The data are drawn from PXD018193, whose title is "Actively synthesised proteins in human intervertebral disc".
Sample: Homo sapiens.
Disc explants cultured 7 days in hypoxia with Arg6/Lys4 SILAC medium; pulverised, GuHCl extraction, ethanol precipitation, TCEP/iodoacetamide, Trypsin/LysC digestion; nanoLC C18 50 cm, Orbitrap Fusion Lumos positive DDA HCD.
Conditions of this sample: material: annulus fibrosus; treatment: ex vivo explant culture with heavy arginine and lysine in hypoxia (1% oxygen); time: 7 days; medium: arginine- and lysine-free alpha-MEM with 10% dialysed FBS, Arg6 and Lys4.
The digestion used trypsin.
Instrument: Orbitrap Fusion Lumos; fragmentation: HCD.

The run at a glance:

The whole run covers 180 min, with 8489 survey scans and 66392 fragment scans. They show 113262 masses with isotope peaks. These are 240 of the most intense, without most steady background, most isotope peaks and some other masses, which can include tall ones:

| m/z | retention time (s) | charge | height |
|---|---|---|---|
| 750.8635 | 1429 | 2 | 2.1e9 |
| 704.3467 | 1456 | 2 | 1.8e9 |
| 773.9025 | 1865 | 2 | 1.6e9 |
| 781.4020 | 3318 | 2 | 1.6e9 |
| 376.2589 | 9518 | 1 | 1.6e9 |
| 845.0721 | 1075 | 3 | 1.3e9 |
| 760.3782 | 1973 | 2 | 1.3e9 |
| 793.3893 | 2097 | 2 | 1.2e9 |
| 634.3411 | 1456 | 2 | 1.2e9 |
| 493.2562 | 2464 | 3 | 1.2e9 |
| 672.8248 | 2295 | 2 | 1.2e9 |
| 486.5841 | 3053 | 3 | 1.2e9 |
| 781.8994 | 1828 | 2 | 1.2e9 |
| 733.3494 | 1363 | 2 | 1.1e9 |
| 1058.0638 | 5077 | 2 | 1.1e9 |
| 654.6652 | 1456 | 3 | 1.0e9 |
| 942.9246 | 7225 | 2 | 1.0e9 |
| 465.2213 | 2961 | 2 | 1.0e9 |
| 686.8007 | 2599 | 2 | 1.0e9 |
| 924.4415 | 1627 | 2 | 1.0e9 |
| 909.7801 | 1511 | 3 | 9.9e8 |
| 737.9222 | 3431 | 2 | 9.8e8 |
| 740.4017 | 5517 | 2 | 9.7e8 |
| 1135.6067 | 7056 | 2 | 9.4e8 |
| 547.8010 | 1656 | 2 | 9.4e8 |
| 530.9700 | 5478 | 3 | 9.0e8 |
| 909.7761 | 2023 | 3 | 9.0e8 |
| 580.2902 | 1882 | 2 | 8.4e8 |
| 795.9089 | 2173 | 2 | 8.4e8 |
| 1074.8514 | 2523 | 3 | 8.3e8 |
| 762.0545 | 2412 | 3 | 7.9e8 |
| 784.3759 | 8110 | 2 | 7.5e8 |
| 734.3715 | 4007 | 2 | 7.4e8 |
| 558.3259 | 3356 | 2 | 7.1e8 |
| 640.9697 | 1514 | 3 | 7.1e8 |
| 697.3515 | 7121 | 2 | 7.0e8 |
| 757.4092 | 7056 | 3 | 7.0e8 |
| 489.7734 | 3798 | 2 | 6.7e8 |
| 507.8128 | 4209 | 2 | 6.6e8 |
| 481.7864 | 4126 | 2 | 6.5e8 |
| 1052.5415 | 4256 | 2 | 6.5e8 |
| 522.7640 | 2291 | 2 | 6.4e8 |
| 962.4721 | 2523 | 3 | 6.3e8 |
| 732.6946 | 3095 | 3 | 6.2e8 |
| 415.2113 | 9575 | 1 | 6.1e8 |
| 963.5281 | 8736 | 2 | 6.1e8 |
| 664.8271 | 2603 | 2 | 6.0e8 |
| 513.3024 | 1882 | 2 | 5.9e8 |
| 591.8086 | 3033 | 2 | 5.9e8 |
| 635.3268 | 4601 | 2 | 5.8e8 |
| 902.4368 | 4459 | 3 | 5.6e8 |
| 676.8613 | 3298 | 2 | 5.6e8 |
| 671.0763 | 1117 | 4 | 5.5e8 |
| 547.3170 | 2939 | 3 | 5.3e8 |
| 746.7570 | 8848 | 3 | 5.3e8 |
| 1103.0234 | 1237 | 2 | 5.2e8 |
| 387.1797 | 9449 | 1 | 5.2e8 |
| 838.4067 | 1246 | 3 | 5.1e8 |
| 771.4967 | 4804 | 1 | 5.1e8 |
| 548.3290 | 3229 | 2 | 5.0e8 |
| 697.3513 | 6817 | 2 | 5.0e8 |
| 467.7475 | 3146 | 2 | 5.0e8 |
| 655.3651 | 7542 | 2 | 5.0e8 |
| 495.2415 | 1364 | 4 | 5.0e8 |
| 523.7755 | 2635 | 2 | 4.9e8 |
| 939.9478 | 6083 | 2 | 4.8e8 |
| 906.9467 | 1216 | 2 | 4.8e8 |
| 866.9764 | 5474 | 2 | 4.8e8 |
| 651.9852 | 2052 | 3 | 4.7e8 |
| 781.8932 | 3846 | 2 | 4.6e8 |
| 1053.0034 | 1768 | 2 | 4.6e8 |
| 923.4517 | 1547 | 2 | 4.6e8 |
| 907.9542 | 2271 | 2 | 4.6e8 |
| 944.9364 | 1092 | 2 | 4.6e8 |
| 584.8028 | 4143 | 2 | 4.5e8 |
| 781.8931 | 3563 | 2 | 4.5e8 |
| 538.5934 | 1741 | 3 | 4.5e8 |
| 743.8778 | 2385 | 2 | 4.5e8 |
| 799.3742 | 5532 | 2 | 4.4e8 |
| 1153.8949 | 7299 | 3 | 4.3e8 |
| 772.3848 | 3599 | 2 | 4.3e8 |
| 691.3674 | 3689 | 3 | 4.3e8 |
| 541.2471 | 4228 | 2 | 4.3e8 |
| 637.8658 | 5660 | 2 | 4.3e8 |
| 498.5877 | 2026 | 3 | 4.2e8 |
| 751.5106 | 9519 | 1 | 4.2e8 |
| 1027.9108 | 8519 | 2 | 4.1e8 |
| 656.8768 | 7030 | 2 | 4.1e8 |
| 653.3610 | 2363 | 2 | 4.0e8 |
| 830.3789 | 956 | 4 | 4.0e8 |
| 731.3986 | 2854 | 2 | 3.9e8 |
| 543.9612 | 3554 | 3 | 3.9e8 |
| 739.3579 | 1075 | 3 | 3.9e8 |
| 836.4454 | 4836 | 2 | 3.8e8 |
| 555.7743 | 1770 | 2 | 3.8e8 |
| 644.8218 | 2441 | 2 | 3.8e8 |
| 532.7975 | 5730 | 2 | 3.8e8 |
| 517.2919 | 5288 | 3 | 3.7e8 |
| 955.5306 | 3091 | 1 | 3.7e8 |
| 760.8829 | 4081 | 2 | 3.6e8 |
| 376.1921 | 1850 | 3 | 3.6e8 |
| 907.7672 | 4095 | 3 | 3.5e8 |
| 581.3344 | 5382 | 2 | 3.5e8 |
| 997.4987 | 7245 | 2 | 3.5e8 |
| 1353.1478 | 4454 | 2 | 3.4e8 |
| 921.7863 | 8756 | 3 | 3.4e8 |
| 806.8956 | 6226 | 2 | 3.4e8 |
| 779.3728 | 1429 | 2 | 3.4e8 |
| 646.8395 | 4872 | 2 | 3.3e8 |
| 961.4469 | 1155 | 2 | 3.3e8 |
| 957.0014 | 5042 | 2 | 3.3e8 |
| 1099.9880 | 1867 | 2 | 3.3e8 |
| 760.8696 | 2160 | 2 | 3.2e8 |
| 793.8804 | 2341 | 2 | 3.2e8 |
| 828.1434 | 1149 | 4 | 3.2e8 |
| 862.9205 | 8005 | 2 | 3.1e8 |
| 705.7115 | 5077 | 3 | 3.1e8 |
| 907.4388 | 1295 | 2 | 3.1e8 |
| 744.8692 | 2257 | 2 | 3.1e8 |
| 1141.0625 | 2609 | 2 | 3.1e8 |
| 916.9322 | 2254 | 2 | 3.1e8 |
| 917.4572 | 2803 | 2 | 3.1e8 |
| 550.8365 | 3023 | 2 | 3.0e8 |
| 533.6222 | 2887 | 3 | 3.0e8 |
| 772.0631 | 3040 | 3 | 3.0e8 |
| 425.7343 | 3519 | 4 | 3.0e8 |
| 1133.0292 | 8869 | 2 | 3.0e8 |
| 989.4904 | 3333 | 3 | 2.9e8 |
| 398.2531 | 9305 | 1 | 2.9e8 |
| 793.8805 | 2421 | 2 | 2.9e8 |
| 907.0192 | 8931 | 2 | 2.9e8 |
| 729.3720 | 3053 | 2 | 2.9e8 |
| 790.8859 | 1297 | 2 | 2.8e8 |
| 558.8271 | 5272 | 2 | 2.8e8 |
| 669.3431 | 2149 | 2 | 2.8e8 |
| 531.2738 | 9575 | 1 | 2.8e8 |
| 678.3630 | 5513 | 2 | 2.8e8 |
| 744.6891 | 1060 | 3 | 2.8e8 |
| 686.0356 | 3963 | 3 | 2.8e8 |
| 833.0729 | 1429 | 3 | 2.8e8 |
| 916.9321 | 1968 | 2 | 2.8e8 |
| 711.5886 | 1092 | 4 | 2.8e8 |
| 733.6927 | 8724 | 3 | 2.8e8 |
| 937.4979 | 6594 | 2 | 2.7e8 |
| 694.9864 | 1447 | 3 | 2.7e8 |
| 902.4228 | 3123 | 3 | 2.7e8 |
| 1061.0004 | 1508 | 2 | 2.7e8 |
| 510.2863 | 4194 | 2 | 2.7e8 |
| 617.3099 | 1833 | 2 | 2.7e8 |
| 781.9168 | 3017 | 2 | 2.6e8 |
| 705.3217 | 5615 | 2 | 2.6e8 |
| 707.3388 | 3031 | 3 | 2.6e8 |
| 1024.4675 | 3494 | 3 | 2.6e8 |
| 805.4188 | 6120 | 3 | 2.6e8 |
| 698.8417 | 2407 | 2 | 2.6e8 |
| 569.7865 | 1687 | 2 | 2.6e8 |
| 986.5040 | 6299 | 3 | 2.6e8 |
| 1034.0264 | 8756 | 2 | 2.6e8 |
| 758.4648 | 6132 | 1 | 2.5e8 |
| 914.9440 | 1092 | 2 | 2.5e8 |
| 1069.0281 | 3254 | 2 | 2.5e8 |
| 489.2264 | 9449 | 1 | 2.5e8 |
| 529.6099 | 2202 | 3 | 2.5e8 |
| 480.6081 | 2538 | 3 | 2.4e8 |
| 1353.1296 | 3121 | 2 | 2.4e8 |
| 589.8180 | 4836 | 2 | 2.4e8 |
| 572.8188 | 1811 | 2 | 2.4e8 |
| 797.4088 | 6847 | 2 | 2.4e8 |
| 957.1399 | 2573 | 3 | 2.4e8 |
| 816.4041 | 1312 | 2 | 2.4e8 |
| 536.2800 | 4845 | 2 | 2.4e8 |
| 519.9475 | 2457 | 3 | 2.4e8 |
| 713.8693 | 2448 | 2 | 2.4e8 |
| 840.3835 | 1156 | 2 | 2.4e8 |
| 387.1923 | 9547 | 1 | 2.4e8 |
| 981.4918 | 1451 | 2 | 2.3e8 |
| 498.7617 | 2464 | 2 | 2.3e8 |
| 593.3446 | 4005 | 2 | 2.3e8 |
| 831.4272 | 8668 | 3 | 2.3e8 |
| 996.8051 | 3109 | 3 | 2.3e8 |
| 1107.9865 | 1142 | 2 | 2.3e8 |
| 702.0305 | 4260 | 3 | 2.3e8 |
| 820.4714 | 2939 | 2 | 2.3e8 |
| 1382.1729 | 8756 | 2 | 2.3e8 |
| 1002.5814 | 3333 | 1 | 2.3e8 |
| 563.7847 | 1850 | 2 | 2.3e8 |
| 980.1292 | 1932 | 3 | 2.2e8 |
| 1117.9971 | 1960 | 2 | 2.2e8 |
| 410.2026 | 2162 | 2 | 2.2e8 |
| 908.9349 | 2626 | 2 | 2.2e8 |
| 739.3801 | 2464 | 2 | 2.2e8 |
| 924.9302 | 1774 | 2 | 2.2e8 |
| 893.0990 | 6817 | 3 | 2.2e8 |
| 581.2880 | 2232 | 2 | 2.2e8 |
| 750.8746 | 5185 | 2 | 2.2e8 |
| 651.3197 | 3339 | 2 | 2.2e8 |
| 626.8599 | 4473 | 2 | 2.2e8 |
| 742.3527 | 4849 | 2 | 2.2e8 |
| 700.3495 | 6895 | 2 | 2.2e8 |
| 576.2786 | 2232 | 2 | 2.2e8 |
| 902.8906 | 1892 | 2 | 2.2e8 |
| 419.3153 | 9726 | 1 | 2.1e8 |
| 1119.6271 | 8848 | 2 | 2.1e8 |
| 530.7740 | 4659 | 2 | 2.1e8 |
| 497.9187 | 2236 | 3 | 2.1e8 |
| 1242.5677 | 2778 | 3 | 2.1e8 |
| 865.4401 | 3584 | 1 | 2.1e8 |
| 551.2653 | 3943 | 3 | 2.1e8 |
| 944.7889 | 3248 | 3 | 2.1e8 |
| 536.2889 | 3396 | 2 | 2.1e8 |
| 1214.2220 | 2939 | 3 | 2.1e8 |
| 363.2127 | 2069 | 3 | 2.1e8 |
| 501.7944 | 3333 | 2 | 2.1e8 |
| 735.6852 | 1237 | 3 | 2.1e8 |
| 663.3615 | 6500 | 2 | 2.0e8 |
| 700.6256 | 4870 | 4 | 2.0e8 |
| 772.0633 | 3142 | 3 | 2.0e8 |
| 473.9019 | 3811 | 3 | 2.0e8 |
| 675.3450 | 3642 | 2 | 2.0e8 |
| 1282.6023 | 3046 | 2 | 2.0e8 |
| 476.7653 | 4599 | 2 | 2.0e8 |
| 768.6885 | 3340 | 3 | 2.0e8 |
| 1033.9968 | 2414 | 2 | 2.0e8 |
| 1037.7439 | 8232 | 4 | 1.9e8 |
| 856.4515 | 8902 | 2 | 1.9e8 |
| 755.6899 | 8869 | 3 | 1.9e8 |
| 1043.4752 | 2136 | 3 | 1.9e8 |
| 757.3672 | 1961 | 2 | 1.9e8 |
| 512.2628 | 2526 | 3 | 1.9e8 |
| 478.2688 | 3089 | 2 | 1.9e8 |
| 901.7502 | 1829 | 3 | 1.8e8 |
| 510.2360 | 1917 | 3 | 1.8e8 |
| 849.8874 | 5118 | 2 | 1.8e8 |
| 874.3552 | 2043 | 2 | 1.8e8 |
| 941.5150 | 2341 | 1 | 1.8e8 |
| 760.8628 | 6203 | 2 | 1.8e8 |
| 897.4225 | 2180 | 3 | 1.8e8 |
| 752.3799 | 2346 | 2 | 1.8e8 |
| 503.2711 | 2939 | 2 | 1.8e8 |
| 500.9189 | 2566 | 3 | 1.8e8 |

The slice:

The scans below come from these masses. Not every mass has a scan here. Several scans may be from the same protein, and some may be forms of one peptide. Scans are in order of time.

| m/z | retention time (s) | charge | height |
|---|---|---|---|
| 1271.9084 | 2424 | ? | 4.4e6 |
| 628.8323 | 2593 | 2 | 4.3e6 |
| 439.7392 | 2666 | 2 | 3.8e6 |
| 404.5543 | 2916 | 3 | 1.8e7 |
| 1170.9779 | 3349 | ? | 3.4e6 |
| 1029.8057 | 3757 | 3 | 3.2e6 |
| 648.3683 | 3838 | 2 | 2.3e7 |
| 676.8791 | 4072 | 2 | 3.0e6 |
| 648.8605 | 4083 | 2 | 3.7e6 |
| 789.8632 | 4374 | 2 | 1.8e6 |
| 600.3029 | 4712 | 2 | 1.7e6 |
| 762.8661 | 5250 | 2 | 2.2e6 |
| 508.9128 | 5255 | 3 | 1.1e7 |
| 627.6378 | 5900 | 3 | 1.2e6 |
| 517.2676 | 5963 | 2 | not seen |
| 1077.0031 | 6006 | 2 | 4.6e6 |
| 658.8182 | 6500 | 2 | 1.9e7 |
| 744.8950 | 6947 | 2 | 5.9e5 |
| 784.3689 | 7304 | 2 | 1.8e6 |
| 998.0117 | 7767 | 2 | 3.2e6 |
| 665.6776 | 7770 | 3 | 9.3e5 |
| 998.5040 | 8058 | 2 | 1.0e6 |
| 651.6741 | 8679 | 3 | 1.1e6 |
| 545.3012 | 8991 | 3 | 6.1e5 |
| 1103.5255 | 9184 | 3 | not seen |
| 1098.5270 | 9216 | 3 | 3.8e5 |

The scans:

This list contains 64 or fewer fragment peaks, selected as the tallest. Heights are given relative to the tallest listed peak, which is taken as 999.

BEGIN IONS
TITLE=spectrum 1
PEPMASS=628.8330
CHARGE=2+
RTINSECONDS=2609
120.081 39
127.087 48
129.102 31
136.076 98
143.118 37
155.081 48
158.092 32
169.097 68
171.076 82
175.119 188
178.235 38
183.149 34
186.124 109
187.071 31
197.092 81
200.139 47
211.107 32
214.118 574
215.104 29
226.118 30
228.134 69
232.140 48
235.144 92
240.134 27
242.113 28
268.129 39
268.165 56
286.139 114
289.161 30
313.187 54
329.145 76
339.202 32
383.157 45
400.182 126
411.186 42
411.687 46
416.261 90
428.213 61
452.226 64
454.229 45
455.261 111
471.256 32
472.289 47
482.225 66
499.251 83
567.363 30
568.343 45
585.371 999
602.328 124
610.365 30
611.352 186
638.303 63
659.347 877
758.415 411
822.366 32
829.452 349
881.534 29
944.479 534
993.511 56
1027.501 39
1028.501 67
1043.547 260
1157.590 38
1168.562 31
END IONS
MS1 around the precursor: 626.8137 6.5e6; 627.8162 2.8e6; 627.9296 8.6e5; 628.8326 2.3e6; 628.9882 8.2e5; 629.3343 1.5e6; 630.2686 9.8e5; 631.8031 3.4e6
Peak annotations: 659.35 (y7+); 214.12 (b2+); 944.48 (y10+); 758.42 (y8+); 829.45 (y9+); 1043.55 (y11+); 175.12 (y1+); 400.18 (int(NVDA)); 602.33 (y6+); 286.14 (int(VDA)); 186.12 (a2+); 416.26 (y4+); 499.25 (b5+); 197.09 (b2-NH3+); 329.15 (int(NVD)); 228.13 (int(AVG)); 482.23 (b5-NH3+); 428.21 (b4+); 313.19 (b3+); 232.14 (y2+); 411.19 (b4-NH3+); 1157.59 (y12+); 158.09 (y1-NH3+); 471.26 (a5+); 187.07 (int(DA)); 215.10 (int(VD))
ID: VNVDAVGGEALGR - 99%

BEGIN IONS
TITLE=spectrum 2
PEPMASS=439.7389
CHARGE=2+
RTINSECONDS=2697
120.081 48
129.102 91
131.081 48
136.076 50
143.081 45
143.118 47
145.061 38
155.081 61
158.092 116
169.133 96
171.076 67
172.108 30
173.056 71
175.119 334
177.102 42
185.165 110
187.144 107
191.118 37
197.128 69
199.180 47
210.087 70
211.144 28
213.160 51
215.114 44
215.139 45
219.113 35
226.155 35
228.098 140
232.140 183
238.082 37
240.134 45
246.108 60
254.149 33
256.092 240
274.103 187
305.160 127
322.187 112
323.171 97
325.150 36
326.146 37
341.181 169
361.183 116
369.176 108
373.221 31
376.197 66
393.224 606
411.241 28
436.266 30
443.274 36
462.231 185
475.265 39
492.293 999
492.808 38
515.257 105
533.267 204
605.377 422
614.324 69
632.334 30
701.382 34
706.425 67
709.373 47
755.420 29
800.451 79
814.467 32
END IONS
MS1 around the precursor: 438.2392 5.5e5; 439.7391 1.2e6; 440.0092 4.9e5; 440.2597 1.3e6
Peak annotations: 492.29 (y4+); 393.22 (y3+); 605.38 (y5+); 175.12 (y1+); 256.09 (b3-H2O+); 274.10 (b3+); 305.16 (y2-NH3+); 158.09 (y1-NH3+); 322.19 (y2+); 185.17 (int(LV-CO)); 369.18 (b4-H2O+); 187.14 (int(TL-CO)); 173.06 (b2+); 197.13 (int(TL-H2O)); 706.43 (y6+); 376.20 (y3-NH3+); 246.11 (a3+); 213.16 (int(LV)); 120.08 (immonium F); 215.14 (int(TL)); 475.27 (y4-NH3+); 145.06 (a2+); 191.12 (int(AF-CO)); 219.11 (int(AF)); 373.22 (y7-H2O++)
ID: N(+0.98)GTLVAFR - 99%

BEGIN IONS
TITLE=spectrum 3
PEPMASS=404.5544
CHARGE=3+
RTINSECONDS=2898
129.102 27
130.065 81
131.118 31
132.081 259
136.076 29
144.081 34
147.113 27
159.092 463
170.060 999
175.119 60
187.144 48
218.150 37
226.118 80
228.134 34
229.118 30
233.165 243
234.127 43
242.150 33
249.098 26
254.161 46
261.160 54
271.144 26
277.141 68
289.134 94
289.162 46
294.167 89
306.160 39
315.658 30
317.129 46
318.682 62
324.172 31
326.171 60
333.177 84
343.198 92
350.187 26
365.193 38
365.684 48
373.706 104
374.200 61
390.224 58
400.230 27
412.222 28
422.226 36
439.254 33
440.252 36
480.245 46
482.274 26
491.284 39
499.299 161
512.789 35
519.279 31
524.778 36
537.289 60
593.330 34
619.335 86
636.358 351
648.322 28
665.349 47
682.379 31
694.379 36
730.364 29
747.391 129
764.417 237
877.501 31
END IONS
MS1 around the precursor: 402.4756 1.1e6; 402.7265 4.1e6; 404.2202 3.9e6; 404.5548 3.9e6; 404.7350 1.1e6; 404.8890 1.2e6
Peak annotations: none made
ID: no reliable match

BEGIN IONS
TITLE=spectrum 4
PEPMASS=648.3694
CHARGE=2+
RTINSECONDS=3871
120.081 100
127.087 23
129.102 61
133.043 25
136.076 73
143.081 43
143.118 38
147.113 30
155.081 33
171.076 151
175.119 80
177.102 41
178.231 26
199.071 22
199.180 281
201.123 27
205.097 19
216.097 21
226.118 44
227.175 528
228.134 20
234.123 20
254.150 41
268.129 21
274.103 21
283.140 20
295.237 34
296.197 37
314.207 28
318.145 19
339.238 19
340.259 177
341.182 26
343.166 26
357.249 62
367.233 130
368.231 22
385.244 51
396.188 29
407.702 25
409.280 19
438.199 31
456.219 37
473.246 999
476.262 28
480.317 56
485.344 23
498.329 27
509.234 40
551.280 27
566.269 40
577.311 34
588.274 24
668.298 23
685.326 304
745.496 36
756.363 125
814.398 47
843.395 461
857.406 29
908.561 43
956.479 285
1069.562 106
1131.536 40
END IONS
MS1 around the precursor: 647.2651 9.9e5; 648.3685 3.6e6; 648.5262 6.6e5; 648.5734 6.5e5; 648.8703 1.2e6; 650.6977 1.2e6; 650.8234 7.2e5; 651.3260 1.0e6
Peak annotations: 473.25 (y4+); 227.18 (b2+); 843.40 (y8+); 685.33 (y6+); 956.48 (y9+); 199.18 (a2+); 340.26 (b3+); 756.36 (y7+); 1069.56 (y10+); 175.12 (y1+); 385.24 (int(IISA)); 296.20 (int(IIS-H2O)); 456.22 (y4-NH3+); 314.21 (int(IIS)); 201.12 (int(IS)); 343.17 (y6++); 588.27 (y5+); 668.30 (y6-NH3+)
ID: LLIISAPDPSNR - 99%

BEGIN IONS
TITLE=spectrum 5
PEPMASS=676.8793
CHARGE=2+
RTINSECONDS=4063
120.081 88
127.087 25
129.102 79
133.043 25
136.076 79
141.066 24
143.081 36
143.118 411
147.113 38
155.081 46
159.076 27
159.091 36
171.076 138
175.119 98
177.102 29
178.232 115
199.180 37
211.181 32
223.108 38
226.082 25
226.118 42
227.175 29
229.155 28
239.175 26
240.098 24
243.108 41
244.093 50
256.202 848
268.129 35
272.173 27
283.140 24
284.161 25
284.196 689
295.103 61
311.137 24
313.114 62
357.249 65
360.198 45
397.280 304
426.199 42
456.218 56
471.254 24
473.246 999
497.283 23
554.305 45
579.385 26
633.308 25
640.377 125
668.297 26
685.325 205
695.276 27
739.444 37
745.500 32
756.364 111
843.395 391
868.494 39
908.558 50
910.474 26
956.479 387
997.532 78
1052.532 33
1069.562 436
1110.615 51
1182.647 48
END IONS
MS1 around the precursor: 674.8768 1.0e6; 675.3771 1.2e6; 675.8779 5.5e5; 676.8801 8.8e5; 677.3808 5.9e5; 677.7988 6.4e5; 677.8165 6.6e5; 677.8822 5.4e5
Against scan 4, the neutral mass is about 57.02 Da heavier. The peaks in common include scan 4's y1+, y4+, y6+, y7+, y8+, y9+ and y10+. Moved by the same mass: that scan's b2+ to 284.20, b3+ to 397.28.
Peak annotations: 473.25 (y4+); 256.20 (a2+); 284.20 (b2+); 1069.56 (y10+); 143.12 (a1+); 843.40 (y8+); 956.48 (y9+); 397.28 (b3+); 685.33 (y6+); 756.36 (y7+); 175.12 (y1+); 456.22 (y4-NH3+); 1182.65 (y11+); 199.18 (int(LI-CO)); 1052.53 (y10-NH3+); 227.18 (int(LI)); 159.08 (int(SA)); 668.30 (y6-NH3+); 579.39 (b5-H2O+); 141.07 (int(SA-H2O))
ID: (+57.02)-LLIISAPDPSNR - 85%; else none of these - 15%

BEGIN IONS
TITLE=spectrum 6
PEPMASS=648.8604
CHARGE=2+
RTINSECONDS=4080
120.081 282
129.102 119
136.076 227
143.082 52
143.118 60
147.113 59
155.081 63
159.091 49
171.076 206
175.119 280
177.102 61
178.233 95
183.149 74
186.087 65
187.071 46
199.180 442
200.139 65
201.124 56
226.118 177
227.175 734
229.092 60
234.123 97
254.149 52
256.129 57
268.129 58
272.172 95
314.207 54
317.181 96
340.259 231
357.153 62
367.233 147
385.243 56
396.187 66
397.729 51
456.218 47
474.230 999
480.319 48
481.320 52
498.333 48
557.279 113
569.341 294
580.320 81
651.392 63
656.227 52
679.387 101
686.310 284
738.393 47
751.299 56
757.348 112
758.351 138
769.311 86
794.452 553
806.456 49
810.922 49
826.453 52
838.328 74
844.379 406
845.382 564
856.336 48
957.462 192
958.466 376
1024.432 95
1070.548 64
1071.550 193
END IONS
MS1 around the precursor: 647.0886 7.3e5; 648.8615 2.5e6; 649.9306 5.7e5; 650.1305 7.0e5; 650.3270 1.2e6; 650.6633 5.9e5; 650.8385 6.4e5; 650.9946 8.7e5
Compared with scan 4, the neutral mass is about 0.98 Da heavier. Shared peaks include scan 4's b2+, b3+ and y1+. Shifted by that mass: scan 4's y4+ to 474.23, y6+ to 686.31, y7+ to 757.35, y8+ to 844.38, y9+ to 957.46.
Peak annotations: 474.23 (y4+); 227.18 (b2+); 199.18 (a2+); 844.38 (y8+); 686.31 (y6+); 175.12 (y1+); 340.26 (b3+); 957.46 (y9+); 757.35 (y7+); 1070.55 (y10+); 256.13 (int(SAP)); 385.24 (int(IISA)); 314.21 (int(IIS)); 456.22 (y4-H2O+)
ID: LLIISAPDPSN(+0.98)R - 95%

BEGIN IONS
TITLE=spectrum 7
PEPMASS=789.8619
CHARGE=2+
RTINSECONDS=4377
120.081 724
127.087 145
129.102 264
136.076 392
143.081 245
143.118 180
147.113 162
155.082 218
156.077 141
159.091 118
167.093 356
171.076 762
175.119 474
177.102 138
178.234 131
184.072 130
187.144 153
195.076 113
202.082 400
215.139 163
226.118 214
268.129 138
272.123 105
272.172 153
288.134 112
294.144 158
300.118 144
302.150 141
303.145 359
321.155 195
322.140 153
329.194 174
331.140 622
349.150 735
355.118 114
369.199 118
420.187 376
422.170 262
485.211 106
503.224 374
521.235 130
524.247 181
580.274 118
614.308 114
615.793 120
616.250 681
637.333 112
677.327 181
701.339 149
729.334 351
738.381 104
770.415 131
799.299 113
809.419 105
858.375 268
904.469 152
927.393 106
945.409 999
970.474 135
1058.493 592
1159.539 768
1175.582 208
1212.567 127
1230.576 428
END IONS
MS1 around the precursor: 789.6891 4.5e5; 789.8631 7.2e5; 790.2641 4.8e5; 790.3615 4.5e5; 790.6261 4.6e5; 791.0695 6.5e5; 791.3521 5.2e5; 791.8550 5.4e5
Peak annotations: 945.41 (y7+); 120.08 (immonium F); 616.25 (y4+); 1058.49 (y8+); 503.22 (b5-H2O+); 729.33 (y5+); 858.38 (y6+); 129.10 (y1-H2O+); 422.17 (y3+); 524.25 (int(SELH(+57.02))); 147.11 (y1+); 521.24 (b5+); 288.13 (b3-H2O+); 927.39 (y7-H2O+)
ID: GTFSQLSELH(+57.02)C(+57.02)DK - 75%; else none of these - 25%

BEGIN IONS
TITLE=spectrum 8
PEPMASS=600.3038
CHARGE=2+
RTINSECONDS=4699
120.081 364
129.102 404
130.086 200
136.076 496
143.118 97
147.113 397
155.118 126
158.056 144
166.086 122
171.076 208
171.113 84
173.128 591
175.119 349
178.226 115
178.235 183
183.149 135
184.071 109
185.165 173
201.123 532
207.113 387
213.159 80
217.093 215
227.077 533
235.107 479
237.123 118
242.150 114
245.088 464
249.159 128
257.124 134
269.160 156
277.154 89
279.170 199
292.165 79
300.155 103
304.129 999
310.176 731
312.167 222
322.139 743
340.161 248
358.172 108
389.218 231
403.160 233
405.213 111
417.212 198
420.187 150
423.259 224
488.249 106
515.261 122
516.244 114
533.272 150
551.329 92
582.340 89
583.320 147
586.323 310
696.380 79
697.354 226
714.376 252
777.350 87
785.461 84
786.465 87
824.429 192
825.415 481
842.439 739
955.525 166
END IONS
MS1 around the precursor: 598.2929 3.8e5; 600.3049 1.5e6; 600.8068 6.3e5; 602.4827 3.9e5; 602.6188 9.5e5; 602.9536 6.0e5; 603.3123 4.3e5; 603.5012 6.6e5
Peak annotations: 842.44 (y6+); 310.18 (y2+); 227.08 (b3-H2O+); 136.08 (immonium Y); 825.42 (y6-NH3+); 245.09 (b3+); 129.10 (y1-H2O+); 147.11 (y1+); 586.32 (y4+); 714.38 (y5+); 340.16 (b4-H2O+); 697.35 (y5-NH3+); 423.26 (y3+); 217.09 (a3+); 130.09 (y1-NH3+); 955.53 (y7+); 420.19 (int(QQY)); 533.27 (int(IQQY)); 158.06 (b2+); 405.21 (int(QYI)); 358.17 (b4+); 777.35 (b7+); 292.17 (y2-H2O+)
ID: (+43.01)-GGSIQQYIYK - 90%

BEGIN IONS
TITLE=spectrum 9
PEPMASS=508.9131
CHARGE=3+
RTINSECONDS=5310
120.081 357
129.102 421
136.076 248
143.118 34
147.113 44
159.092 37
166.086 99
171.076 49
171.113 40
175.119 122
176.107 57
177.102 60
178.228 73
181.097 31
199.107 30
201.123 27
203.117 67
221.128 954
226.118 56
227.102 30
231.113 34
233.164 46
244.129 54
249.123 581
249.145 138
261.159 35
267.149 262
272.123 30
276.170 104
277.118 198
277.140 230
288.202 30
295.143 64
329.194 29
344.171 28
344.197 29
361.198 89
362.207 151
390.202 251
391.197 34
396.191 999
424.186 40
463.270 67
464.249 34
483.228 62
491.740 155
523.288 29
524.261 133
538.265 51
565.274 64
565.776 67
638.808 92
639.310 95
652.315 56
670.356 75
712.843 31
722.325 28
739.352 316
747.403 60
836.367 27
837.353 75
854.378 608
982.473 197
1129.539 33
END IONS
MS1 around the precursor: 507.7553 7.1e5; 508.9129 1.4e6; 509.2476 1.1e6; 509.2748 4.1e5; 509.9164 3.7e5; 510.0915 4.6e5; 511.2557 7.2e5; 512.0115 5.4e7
Peak annotations: 396.19 (b3+); 221.13 (a2+); 854.38 (y6+); 249.12 (b2+); 120.08 (immonium F); 739.35 (y5+); 267.15 (int(FF-CO)); 136.08 (immonium Y); 982.47 (y7+); 491.74 (y7++); 524.26 (y3+); 175.12 (y1+); 276.17 (int(FK)); 639.31 (y9++ 13C); 638.81 (y9++); 361.20 (y2+); 837.35 (y6-NH3+); 565.78 (y8++ 13C); 565.27 (y8++); 295.14 (int(FF)); 483.23 (y7-NH3++); 652.32 (y4+); 244.13 (int(KD)); 538.27 (int(FFKD)); 159.09 (immonium W); 231.11 (b2-H2O+); 391.20 (int(FKD)); 1129.54 (y8+); 722.33 (y5-NH3+); 344.17 (y2-NH3+); 836.37 (y6-H2O+)
ID: TFFFKDSQYWR - 99%

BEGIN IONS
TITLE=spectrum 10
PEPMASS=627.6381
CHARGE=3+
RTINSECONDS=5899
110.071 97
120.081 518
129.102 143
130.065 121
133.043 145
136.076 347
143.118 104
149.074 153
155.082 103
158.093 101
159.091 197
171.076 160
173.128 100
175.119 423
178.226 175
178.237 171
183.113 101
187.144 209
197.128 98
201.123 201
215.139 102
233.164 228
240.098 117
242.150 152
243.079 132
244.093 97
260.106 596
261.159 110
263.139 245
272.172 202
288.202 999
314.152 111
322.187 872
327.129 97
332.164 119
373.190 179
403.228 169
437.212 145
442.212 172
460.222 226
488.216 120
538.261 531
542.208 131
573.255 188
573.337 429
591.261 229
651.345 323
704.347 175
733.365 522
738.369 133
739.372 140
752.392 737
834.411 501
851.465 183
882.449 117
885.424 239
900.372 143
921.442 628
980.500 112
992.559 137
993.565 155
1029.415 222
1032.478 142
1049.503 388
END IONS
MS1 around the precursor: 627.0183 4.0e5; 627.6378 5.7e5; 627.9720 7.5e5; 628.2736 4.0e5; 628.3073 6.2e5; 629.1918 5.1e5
Peak annotations: 288.20 (y2+); 921.44 (y8+); 260.11 (b2+); 733.37 (y6+); 834.41 (y7+); 573.34 (y5+); 175.12 (y1+); 1049.50 (y9+); 591.26 (b5+); 460.22 (b4+); 201.12 (int(IS)); 573.26 (b5-H2O+); 373.19 (b3+); 704.35 (b6+); 442.21 (b4-H2O+); 403.23 (y3+); 242.15 (int(QI)); 133.04 (immonium C(cam)); 1032.48 (y9-NH3+); 243.08 (b2-NH3+); 332.16 (int(ISM)); 314.15 (int(ISM-H2O)); 183.11 (int(IS-H2O)); 158.09 (y1-NH3+); 173.13 (int(IS-CO))
ID: MQISMLQQSTC(+57.02)GLDLR - 99%

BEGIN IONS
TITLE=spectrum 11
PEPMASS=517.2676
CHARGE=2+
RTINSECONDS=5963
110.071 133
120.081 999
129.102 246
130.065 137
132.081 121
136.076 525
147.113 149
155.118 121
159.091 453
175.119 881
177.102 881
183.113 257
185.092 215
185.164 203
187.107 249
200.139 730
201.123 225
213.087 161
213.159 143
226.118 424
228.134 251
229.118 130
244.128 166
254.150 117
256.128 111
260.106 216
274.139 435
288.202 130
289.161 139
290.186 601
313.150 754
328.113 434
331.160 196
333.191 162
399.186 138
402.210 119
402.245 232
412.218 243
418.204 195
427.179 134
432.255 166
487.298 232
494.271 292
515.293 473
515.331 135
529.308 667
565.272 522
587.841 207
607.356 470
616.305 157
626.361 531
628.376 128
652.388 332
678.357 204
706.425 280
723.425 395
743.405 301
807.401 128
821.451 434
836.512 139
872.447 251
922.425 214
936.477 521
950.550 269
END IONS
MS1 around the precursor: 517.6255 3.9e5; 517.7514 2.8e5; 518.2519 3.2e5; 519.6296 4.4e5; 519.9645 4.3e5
Peak annotations: 120.08 (immonium F); 175.12 (y1+); 936.48 (y8+); 607.36 (y5+); 328.11 (b3+); 821.45 (y7+); 494.27 (y4+); 706.43 (y6+); 185.09 (a2+); 213.09 (b2+); 399.19 (a4+); 427.18 (b4+)
ID: PDDVITFAR - 99%

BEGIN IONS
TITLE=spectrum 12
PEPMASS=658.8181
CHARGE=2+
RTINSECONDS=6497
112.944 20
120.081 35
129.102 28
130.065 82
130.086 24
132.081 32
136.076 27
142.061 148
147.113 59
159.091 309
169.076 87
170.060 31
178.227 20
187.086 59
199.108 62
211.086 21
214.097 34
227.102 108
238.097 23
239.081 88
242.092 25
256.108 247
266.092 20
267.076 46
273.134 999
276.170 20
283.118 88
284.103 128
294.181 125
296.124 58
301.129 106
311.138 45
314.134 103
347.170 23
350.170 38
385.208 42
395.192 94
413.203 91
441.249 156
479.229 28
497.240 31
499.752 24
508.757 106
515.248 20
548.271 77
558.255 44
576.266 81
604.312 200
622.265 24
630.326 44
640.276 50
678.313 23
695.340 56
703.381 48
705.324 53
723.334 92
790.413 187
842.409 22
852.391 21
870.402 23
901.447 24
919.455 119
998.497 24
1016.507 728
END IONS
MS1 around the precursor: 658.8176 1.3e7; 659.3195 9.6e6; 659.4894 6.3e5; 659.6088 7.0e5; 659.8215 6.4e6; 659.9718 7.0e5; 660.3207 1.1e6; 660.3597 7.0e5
Peak annotations: 273.13 (a2+); 1016.51 (y8+); 159.09 (immonium W); 604.31 (y4+); 790.41 (y6+); 441.25 (y3+); 284.10 (b2-NH3+); 294.18 (y2+); 919.46 (y7+); 227.10 (int(PE)); 508.76 (y8++); 301.13 (b2+); 314.13 (int(PES)); 723.33 (int(PESVYF)); 413.20 (int(PESV)); 283.12 (b2-H2O+); 576.27 (int(PESVY)); 199.11 (int(PE-CO)); 147.11 (y1+); 296.12 (int(PES-H2O)); 703.38 (y5+); 311.14 (int(YF)); 350.17 (int(SVY)); 120.08 (immonium F); 497.24 (int(SVYF)); 129.10 (y1-H2O+); 136.08 (immonium Y); 499.75 (y8-H2O++); 998.50 (y8-H2O+); 130.09 (y1-NH3+); 901.45 (y7-H2O+); 276.17 (y2-H2O+)
ID: NWPESVYFFK - 99%

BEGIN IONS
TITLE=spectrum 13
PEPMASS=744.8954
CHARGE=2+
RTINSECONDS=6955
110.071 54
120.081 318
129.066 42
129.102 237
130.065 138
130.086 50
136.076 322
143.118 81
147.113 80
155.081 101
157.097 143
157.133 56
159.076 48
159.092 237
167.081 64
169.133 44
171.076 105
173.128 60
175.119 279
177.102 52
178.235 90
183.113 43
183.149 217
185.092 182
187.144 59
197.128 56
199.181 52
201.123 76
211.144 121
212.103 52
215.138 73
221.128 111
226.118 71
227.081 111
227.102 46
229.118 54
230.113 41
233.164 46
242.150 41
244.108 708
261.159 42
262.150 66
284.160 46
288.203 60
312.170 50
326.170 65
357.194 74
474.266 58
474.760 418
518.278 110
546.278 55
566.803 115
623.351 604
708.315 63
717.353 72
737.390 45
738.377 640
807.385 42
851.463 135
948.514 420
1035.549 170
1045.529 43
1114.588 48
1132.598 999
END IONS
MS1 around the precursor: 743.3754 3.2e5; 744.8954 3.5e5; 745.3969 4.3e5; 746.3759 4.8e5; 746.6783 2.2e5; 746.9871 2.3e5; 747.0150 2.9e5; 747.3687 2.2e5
Peak annotations: 1132.60 (y10+); 244.11 (b2+); 738.38 (y6+); 623.35 (y5+); 948.51 (y8+); 474.76 (y8++); 120.08 (immonium F); 175.12 (y1+); 159.09 (immonium W); 183.15 (int(IP-CO)); 185.09 (int(PS)); 1035.55 (y9+); 157.10 (int(PS-CO)); 851.46 (y7+); 211.14 (int(IP)); 566.80 (y10++); 518.28 (y9++); 201.12 (int(TV)); 357.19 (b3+); 326.17 (int(PID)); 167.08 (int(PS-H2O)); 173.13 (int(TV-CO)); 229.12 (int(ID)); 1114.59 (y10-H2O+); 183.11 (int(TV-H2O))
ID: WGIPSPIDTVFTR - 99%

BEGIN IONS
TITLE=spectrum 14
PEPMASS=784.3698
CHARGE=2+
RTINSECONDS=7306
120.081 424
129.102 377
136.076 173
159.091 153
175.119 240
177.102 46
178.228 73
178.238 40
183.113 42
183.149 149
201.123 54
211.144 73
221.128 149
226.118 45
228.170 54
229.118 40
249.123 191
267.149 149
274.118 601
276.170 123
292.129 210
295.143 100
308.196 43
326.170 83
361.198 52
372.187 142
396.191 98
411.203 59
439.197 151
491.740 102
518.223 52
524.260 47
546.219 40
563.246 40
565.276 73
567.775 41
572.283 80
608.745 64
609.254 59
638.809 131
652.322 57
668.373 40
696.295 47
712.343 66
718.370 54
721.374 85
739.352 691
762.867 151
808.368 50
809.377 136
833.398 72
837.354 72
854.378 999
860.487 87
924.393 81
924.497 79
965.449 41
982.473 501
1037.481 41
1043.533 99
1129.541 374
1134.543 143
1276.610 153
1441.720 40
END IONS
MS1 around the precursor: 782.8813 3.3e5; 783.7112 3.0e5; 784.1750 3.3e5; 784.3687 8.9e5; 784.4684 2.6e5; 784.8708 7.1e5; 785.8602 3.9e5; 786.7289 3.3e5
Against scan 9, this peptide measures about 43.01 Da heavier. The peaks in common include that scan's y4+, y5+, y6+, y7+, y7++, y8+, y8++ and y9++. Moved by the same mass: that scan's b2+ to 292.13, b3+ to 439.20.
Peak annotations: 854.38 (y6+); 739.35 (y5+); 274.12 (b2-H2O+); 982.47 (y7+); 120.08 (immonium F); 1129.54 (y8+); 175.12 (y1+); 292.13 (b2+); 136.08 (immonium Y); 159.09 (immonium W); 1276.61 (y9+); 439.20 (b3+); 267.15 (int(FF-CO)); 638.81 (y9++); 276.17 (int(FK)); 491.74 (y7++); 295.14 (int(FF)); 565.28 (y8++); 837.35 (y6-NH3+); 712.34 (y10++); 411.20 (a3+); 652.32 (y4+); 361.20 (y2+); 524.26 (y3+); 965.45 (y7-NH3+)
ID: (+43.01)-TFFFKDSQYWR - 90%

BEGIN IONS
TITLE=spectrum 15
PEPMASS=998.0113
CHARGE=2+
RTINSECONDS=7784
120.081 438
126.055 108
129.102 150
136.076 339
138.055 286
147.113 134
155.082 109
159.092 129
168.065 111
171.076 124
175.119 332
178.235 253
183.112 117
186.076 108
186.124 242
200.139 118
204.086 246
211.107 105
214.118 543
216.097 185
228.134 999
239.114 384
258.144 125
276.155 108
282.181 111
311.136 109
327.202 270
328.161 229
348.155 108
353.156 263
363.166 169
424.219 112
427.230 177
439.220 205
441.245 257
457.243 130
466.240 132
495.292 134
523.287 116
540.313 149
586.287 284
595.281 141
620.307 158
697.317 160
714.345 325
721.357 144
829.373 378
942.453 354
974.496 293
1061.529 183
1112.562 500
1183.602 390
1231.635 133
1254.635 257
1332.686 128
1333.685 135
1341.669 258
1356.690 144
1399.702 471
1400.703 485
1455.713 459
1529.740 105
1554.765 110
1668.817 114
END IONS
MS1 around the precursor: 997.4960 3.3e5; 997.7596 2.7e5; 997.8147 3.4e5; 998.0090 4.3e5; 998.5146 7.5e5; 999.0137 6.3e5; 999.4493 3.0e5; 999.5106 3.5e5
Peak annotations: 228.13 (b2+); 214.12 (int(NV)); 1112.56 (y9+); 1455.71 (y13+); 120.08 (immonium F); 1183.60 (y10+); 829.37 (y6+); 942.45 (y7+); 136.08 (immonium Y); 714.35 (y5+); 586.29 (y4+); 327.20 (b3+); 1341.67 (y12+); 441.25 (b4+); 1254.64 (y11+); 186.12 (int(NV-CO)); 328.16 (int(NVN)); 439.22 (y3+); 427.23 (int(NVNV)); 697.32 (y5-NH3+); 129.10 (y1-H2O+); 540.31 (b5+); 147.11 (y1+); 258.14 (y2-H2O+); 200.14 (a2+); 523.29 (b5-NH3+); 1668.82 (y15+); 424.22 (b4-NH3+); 1554.77 (y14+); 311.14 (int(FY)); 276.16 (y2+); 211.11 (b2-NH3+)
ID: INVNVNSAAGLLDQFYEK - 99%
Apparently also in the isolation window: THNLEPYFESFINNLR [z=2] - 175.12 (y1+); 239.11 (b2+); 353.16 (b3+); 466.24 (b4+); 595.28 (b5+); 1399.70 (y11+)

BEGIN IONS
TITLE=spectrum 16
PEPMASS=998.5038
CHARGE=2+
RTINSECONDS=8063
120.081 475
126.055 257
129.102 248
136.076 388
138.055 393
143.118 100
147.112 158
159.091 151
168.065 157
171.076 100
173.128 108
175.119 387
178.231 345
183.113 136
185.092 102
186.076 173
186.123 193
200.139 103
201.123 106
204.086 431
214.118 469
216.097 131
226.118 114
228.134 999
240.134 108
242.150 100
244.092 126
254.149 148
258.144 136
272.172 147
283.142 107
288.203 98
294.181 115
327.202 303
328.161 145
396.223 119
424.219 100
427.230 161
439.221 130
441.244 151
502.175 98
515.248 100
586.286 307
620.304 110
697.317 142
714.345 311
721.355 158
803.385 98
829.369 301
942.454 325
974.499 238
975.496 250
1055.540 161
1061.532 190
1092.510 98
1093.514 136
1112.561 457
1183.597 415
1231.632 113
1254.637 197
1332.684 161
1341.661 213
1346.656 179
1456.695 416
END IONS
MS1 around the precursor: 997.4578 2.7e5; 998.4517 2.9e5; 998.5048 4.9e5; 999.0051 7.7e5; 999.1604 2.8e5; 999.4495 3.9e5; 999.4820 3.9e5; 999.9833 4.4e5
Relative to scan 15, the neutral mass is about 0.98 Da heavier. The peaks in common include scan 15's y4+, y5+, y6+, y7+, y9+, y10+, y11+ and y12+. Shifted by that mass: that scan's y13+ to 1456.70.
Peak annotations: 228.13 (b2+); 120.08 (immonium F); 214.12 (int(NV)); 1112.56 (y9+); 1456.70 (y13+); 1183.60 (y10+); 136.08 (immonium Y); 942.45 (y7+); 714.35 (y5+); 586.29 (y4+); 327.20 (b3+); 829.37 (y6+); 129.10 (y1-H2O+); 1341.66 (y12+); 1254.64 (y11+); 186.12 (int(NV-CO)); 427.23 (int(NVNV)); 1055.54 (y8+); 147.11 (y1+); 441.24 (b4+); 328.16 (int(NVN)); 697.32 (y5-NH3+); 258.14 (y2-H2O+); 216.10 (int(DQ-CO)); 439.22 (y3+); 244.09 (int(DQ)); 200.14 (a2+); 424.22 (b4-NH3+); 242.15 (int(AGL))
ID: INVNVN(+0.98)SAAGLLDQFYEK - 99%

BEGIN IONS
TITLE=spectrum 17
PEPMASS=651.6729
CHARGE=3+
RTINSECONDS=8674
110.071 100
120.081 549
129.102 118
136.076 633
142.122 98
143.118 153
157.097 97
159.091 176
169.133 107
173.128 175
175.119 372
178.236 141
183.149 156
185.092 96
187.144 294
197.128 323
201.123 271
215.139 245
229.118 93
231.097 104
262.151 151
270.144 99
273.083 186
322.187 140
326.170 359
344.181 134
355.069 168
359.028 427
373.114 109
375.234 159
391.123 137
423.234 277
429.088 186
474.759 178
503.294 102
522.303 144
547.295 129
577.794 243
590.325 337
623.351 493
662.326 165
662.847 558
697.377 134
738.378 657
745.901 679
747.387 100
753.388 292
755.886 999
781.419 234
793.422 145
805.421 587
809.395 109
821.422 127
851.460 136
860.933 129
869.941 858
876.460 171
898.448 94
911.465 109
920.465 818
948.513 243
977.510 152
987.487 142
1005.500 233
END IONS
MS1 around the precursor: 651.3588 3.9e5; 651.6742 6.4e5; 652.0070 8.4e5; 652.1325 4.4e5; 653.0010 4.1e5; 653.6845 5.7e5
Peak annotations: none made
ID: none found

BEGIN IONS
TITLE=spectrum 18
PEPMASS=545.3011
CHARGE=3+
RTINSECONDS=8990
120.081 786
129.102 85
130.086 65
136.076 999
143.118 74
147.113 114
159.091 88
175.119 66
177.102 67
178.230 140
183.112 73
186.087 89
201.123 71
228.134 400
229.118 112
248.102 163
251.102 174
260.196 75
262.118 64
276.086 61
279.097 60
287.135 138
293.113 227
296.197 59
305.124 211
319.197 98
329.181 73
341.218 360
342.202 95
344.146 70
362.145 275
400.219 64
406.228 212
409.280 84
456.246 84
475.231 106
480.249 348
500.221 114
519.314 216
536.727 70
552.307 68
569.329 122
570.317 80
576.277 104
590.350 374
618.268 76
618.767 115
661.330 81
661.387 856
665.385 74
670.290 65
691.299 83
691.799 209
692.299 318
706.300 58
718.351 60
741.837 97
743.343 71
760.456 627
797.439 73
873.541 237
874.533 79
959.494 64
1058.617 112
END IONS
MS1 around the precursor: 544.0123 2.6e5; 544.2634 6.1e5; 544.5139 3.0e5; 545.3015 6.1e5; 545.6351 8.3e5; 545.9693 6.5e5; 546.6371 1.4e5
Peak annotations: 661.39 (y7+); 120.08 (immonium F); 760.46 (y8+); 228.13 (int(GGL)); 590.35 (y6+); 341.22 (int(QIV)); 362.15 (b4+); 873.54 (y9+); 519.31 (y5+); 406.23 (y4+); 305.12 (b3+); 248.10 (b2+); 287.14 (int(TGQ)); 147.11 (y1+); 1058.62 (y11+); 475.23 (b5+); 576.28 (b6+); 319.20 (y3+); 186.09 (int(GQ)); 129.10 (y1-H2O+); 665.39 (y14++); 329.18 (int(GGLT)); 201.12 (y2-NH3+); 743.34 (b8-H2O+); 130.09 (y1-NH3+); 400.22 (int(LTGQ)); 262.12 (int(FGG))
ID: (+43.01)-GFGGLTGQIVAALSTAK - 85%; else none of these - 15%

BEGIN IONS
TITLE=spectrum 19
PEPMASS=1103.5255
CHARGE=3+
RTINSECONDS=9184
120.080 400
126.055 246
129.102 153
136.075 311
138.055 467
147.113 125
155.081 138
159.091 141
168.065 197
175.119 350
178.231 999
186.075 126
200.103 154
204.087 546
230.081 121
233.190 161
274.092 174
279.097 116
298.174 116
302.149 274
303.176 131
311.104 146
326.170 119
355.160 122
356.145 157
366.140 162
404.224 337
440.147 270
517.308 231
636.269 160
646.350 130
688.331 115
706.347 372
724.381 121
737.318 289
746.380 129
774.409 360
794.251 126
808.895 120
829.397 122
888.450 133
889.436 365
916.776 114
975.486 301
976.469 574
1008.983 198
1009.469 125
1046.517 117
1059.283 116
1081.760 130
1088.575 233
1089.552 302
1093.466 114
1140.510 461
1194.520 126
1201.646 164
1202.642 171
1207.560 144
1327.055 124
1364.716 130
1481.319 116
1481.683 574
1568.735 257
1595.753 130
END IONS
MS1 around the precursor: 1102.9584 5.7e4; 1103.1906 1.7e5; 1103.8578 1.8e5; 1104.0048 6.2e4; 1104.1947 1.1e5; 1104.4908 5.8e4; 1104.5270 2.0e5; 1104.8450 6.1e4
Peak annotations: 976.47 (y8+); 120.08 (immonium F); 889.44 (y7+); 774.41 (y6+); 175.12 (y1+); 404.22 (y3+); 136.08 (immonium Y); 1089.55 (y9+); 737.32 (b6+); 440.15 (b3+); 517.31 (y4+); 1202.64 (y10+); 636.27 (b5+); 356.15 (int(PEE)); 311.10 (b2+); 303.18 (y2+); 646.35 (y5+); 1595.75 (y13+); 326.17 (int(EPV)); 298.17 (int(PVT))
ID: YM(+15.99)EPVTPEEIFTFIDDYLLSN(+0.98)QELTQR - 80%; else YM(+15.99)EPVTPEEIFTFIDDYLLSNQELTQR at M+1 - 5%

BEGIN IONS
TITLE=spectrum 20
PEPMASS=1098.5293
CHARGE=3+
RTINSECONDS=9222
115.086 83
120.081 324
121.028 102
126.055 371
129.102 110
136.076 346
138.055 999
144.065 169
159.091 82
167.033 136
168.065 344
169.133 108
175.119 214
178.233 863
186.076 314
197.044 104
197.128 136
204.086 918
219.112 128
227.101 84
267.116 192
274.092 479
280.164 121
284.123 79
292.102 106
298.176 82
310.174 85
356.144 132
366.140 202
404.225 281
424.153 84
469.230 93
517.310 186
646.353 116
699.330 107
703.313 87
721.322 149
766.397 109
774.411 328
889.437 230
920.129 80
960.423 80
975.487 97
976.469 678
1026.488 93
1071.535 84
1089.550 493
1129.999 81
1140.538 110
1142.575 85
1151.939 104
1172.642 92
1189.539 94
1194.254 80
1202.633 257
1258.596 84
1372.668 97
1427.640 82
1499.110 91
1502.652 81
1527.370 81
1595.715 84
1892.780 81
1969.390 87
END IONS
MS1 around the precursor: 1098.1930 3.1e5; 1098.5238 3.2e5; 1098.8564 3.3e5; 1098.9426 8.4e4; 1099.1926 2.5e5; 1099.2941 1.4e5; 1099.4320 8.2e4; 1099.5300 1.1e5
Peak annotations: 976.47 (y8+); 1089.55 (y9+); 136.08 (immonium Y); 774.41 (y6+); 120.08 (immonium F); 404.23 (y3+); 1202.63 (y10+); 889.44 (y7+); 175.12 (y1+); 267.12 (a2+); 517.31 (y4+); 721.32 (b6+); 356.14 (int(PEE)); 280.16 (int(PVT-H2O)); 646.35 (y5+); 1189.54 (b10+); 469.23 (int(PEEI)); 703.31 (b6-H2O+); 424.15 (b3+); 1071.54 (y9-H2O+); 298.18 (int(PVT))
ID: YMEPVTPEEIFTFIDDYLLSN(+0.98)QELTQR at M+1 - 90%

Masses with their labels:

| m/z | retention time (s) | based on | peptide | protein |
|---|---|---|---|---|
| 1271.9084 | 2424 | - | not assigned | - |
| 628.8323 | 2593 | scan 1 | VNVDAVGGEALGR | HBD (or a close relative) |
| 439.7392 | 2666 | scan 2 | N(+0.98)GTLVAFR | PRG4 |
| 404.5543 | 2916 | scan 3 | not assigned | - |
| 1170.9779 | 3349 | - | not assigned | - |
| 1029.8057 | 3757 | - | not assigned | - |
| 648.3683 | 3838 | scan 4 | LLIISAPDPSNR | SRPX2 |
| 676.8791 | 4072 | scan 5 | (+57.02)-LLIISAPDPSNR | SRPX2 |
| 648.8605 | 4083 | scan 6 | LLIISAPDPSN(+0.98)R | SRPX2 |
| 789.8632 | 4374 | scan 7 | GTFSQLSELH(+57.02)C(+57.02)DK (uncertain) | HBD (or a close relative), if the peptide is right |
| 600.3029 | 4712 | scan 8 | (+43.01)-GGSIQQYIYK | PRG4 |
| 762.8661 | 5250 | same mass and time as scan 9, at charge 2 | TFFFKDSQYWR | PRG4 |
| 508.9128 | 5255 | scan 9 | TFFFKDSQYWR | PRG4 |
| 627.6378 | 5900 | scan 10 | MQISMLQQSTC(+57.02)GLDLR | SRPX2 |
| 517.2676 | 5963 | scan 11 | PDDVITFAR | SEMA3A |
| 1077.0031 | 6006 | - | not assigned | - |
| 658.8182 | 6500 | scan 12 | NWPESVYFFK | PRG4 |
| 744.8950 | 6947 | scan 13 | WGIPSPIDTVFTR | PRG4 |
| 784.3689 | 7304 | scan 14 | (+43.01)-TFFFKDSQYWR | PRG4 |
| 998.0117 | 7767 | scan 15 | INVNVNSAAGLLDQFYEK | SRPX2 |
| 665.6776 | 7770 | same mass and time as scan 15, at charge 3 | INVNVNSAAGLLDQFYEK | SRPX2 |
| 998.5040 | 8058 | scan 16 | INVNVN(+0.98)SAAGLLDQFYEK | SRPX2 |
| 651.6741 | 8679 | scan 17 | not assigned | - |
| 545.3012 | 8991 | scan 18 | (+43.01)-GFGGLTGQIVAALSTAK | PRG4 |
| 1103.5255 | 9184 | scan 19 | YM(+15.99)EPVTPEEIFTFIDDYLLSN(+0.98)QELTQR (uncertain) | SRPX2 |
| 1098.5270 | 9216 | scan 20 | YMEPVTPEEIFTFIDDYLLSN(+0.98)QELTQR at M+1 | SRPX2 |

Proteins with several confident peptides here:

- Scans 2, 8, 9, 12, 13, 14 and 18: 6 peptides of Proteoglycan 4 (PRG4, Q92954). These scans cover residues 1159-1166, 1189-1201, 1208-1218, 1235-1251, 1254-1263 and 1265-1274 of its 1404 residues.
- Scans 4, 5, 6, 10, 15, 16, 19 and 20: 4 peptides of Sushi repeat-containing protein SRPX2 (SRPX2, O60687). These scans cover residues 324-341, 344-355, 359-374 and 431-457 of its 465 residues.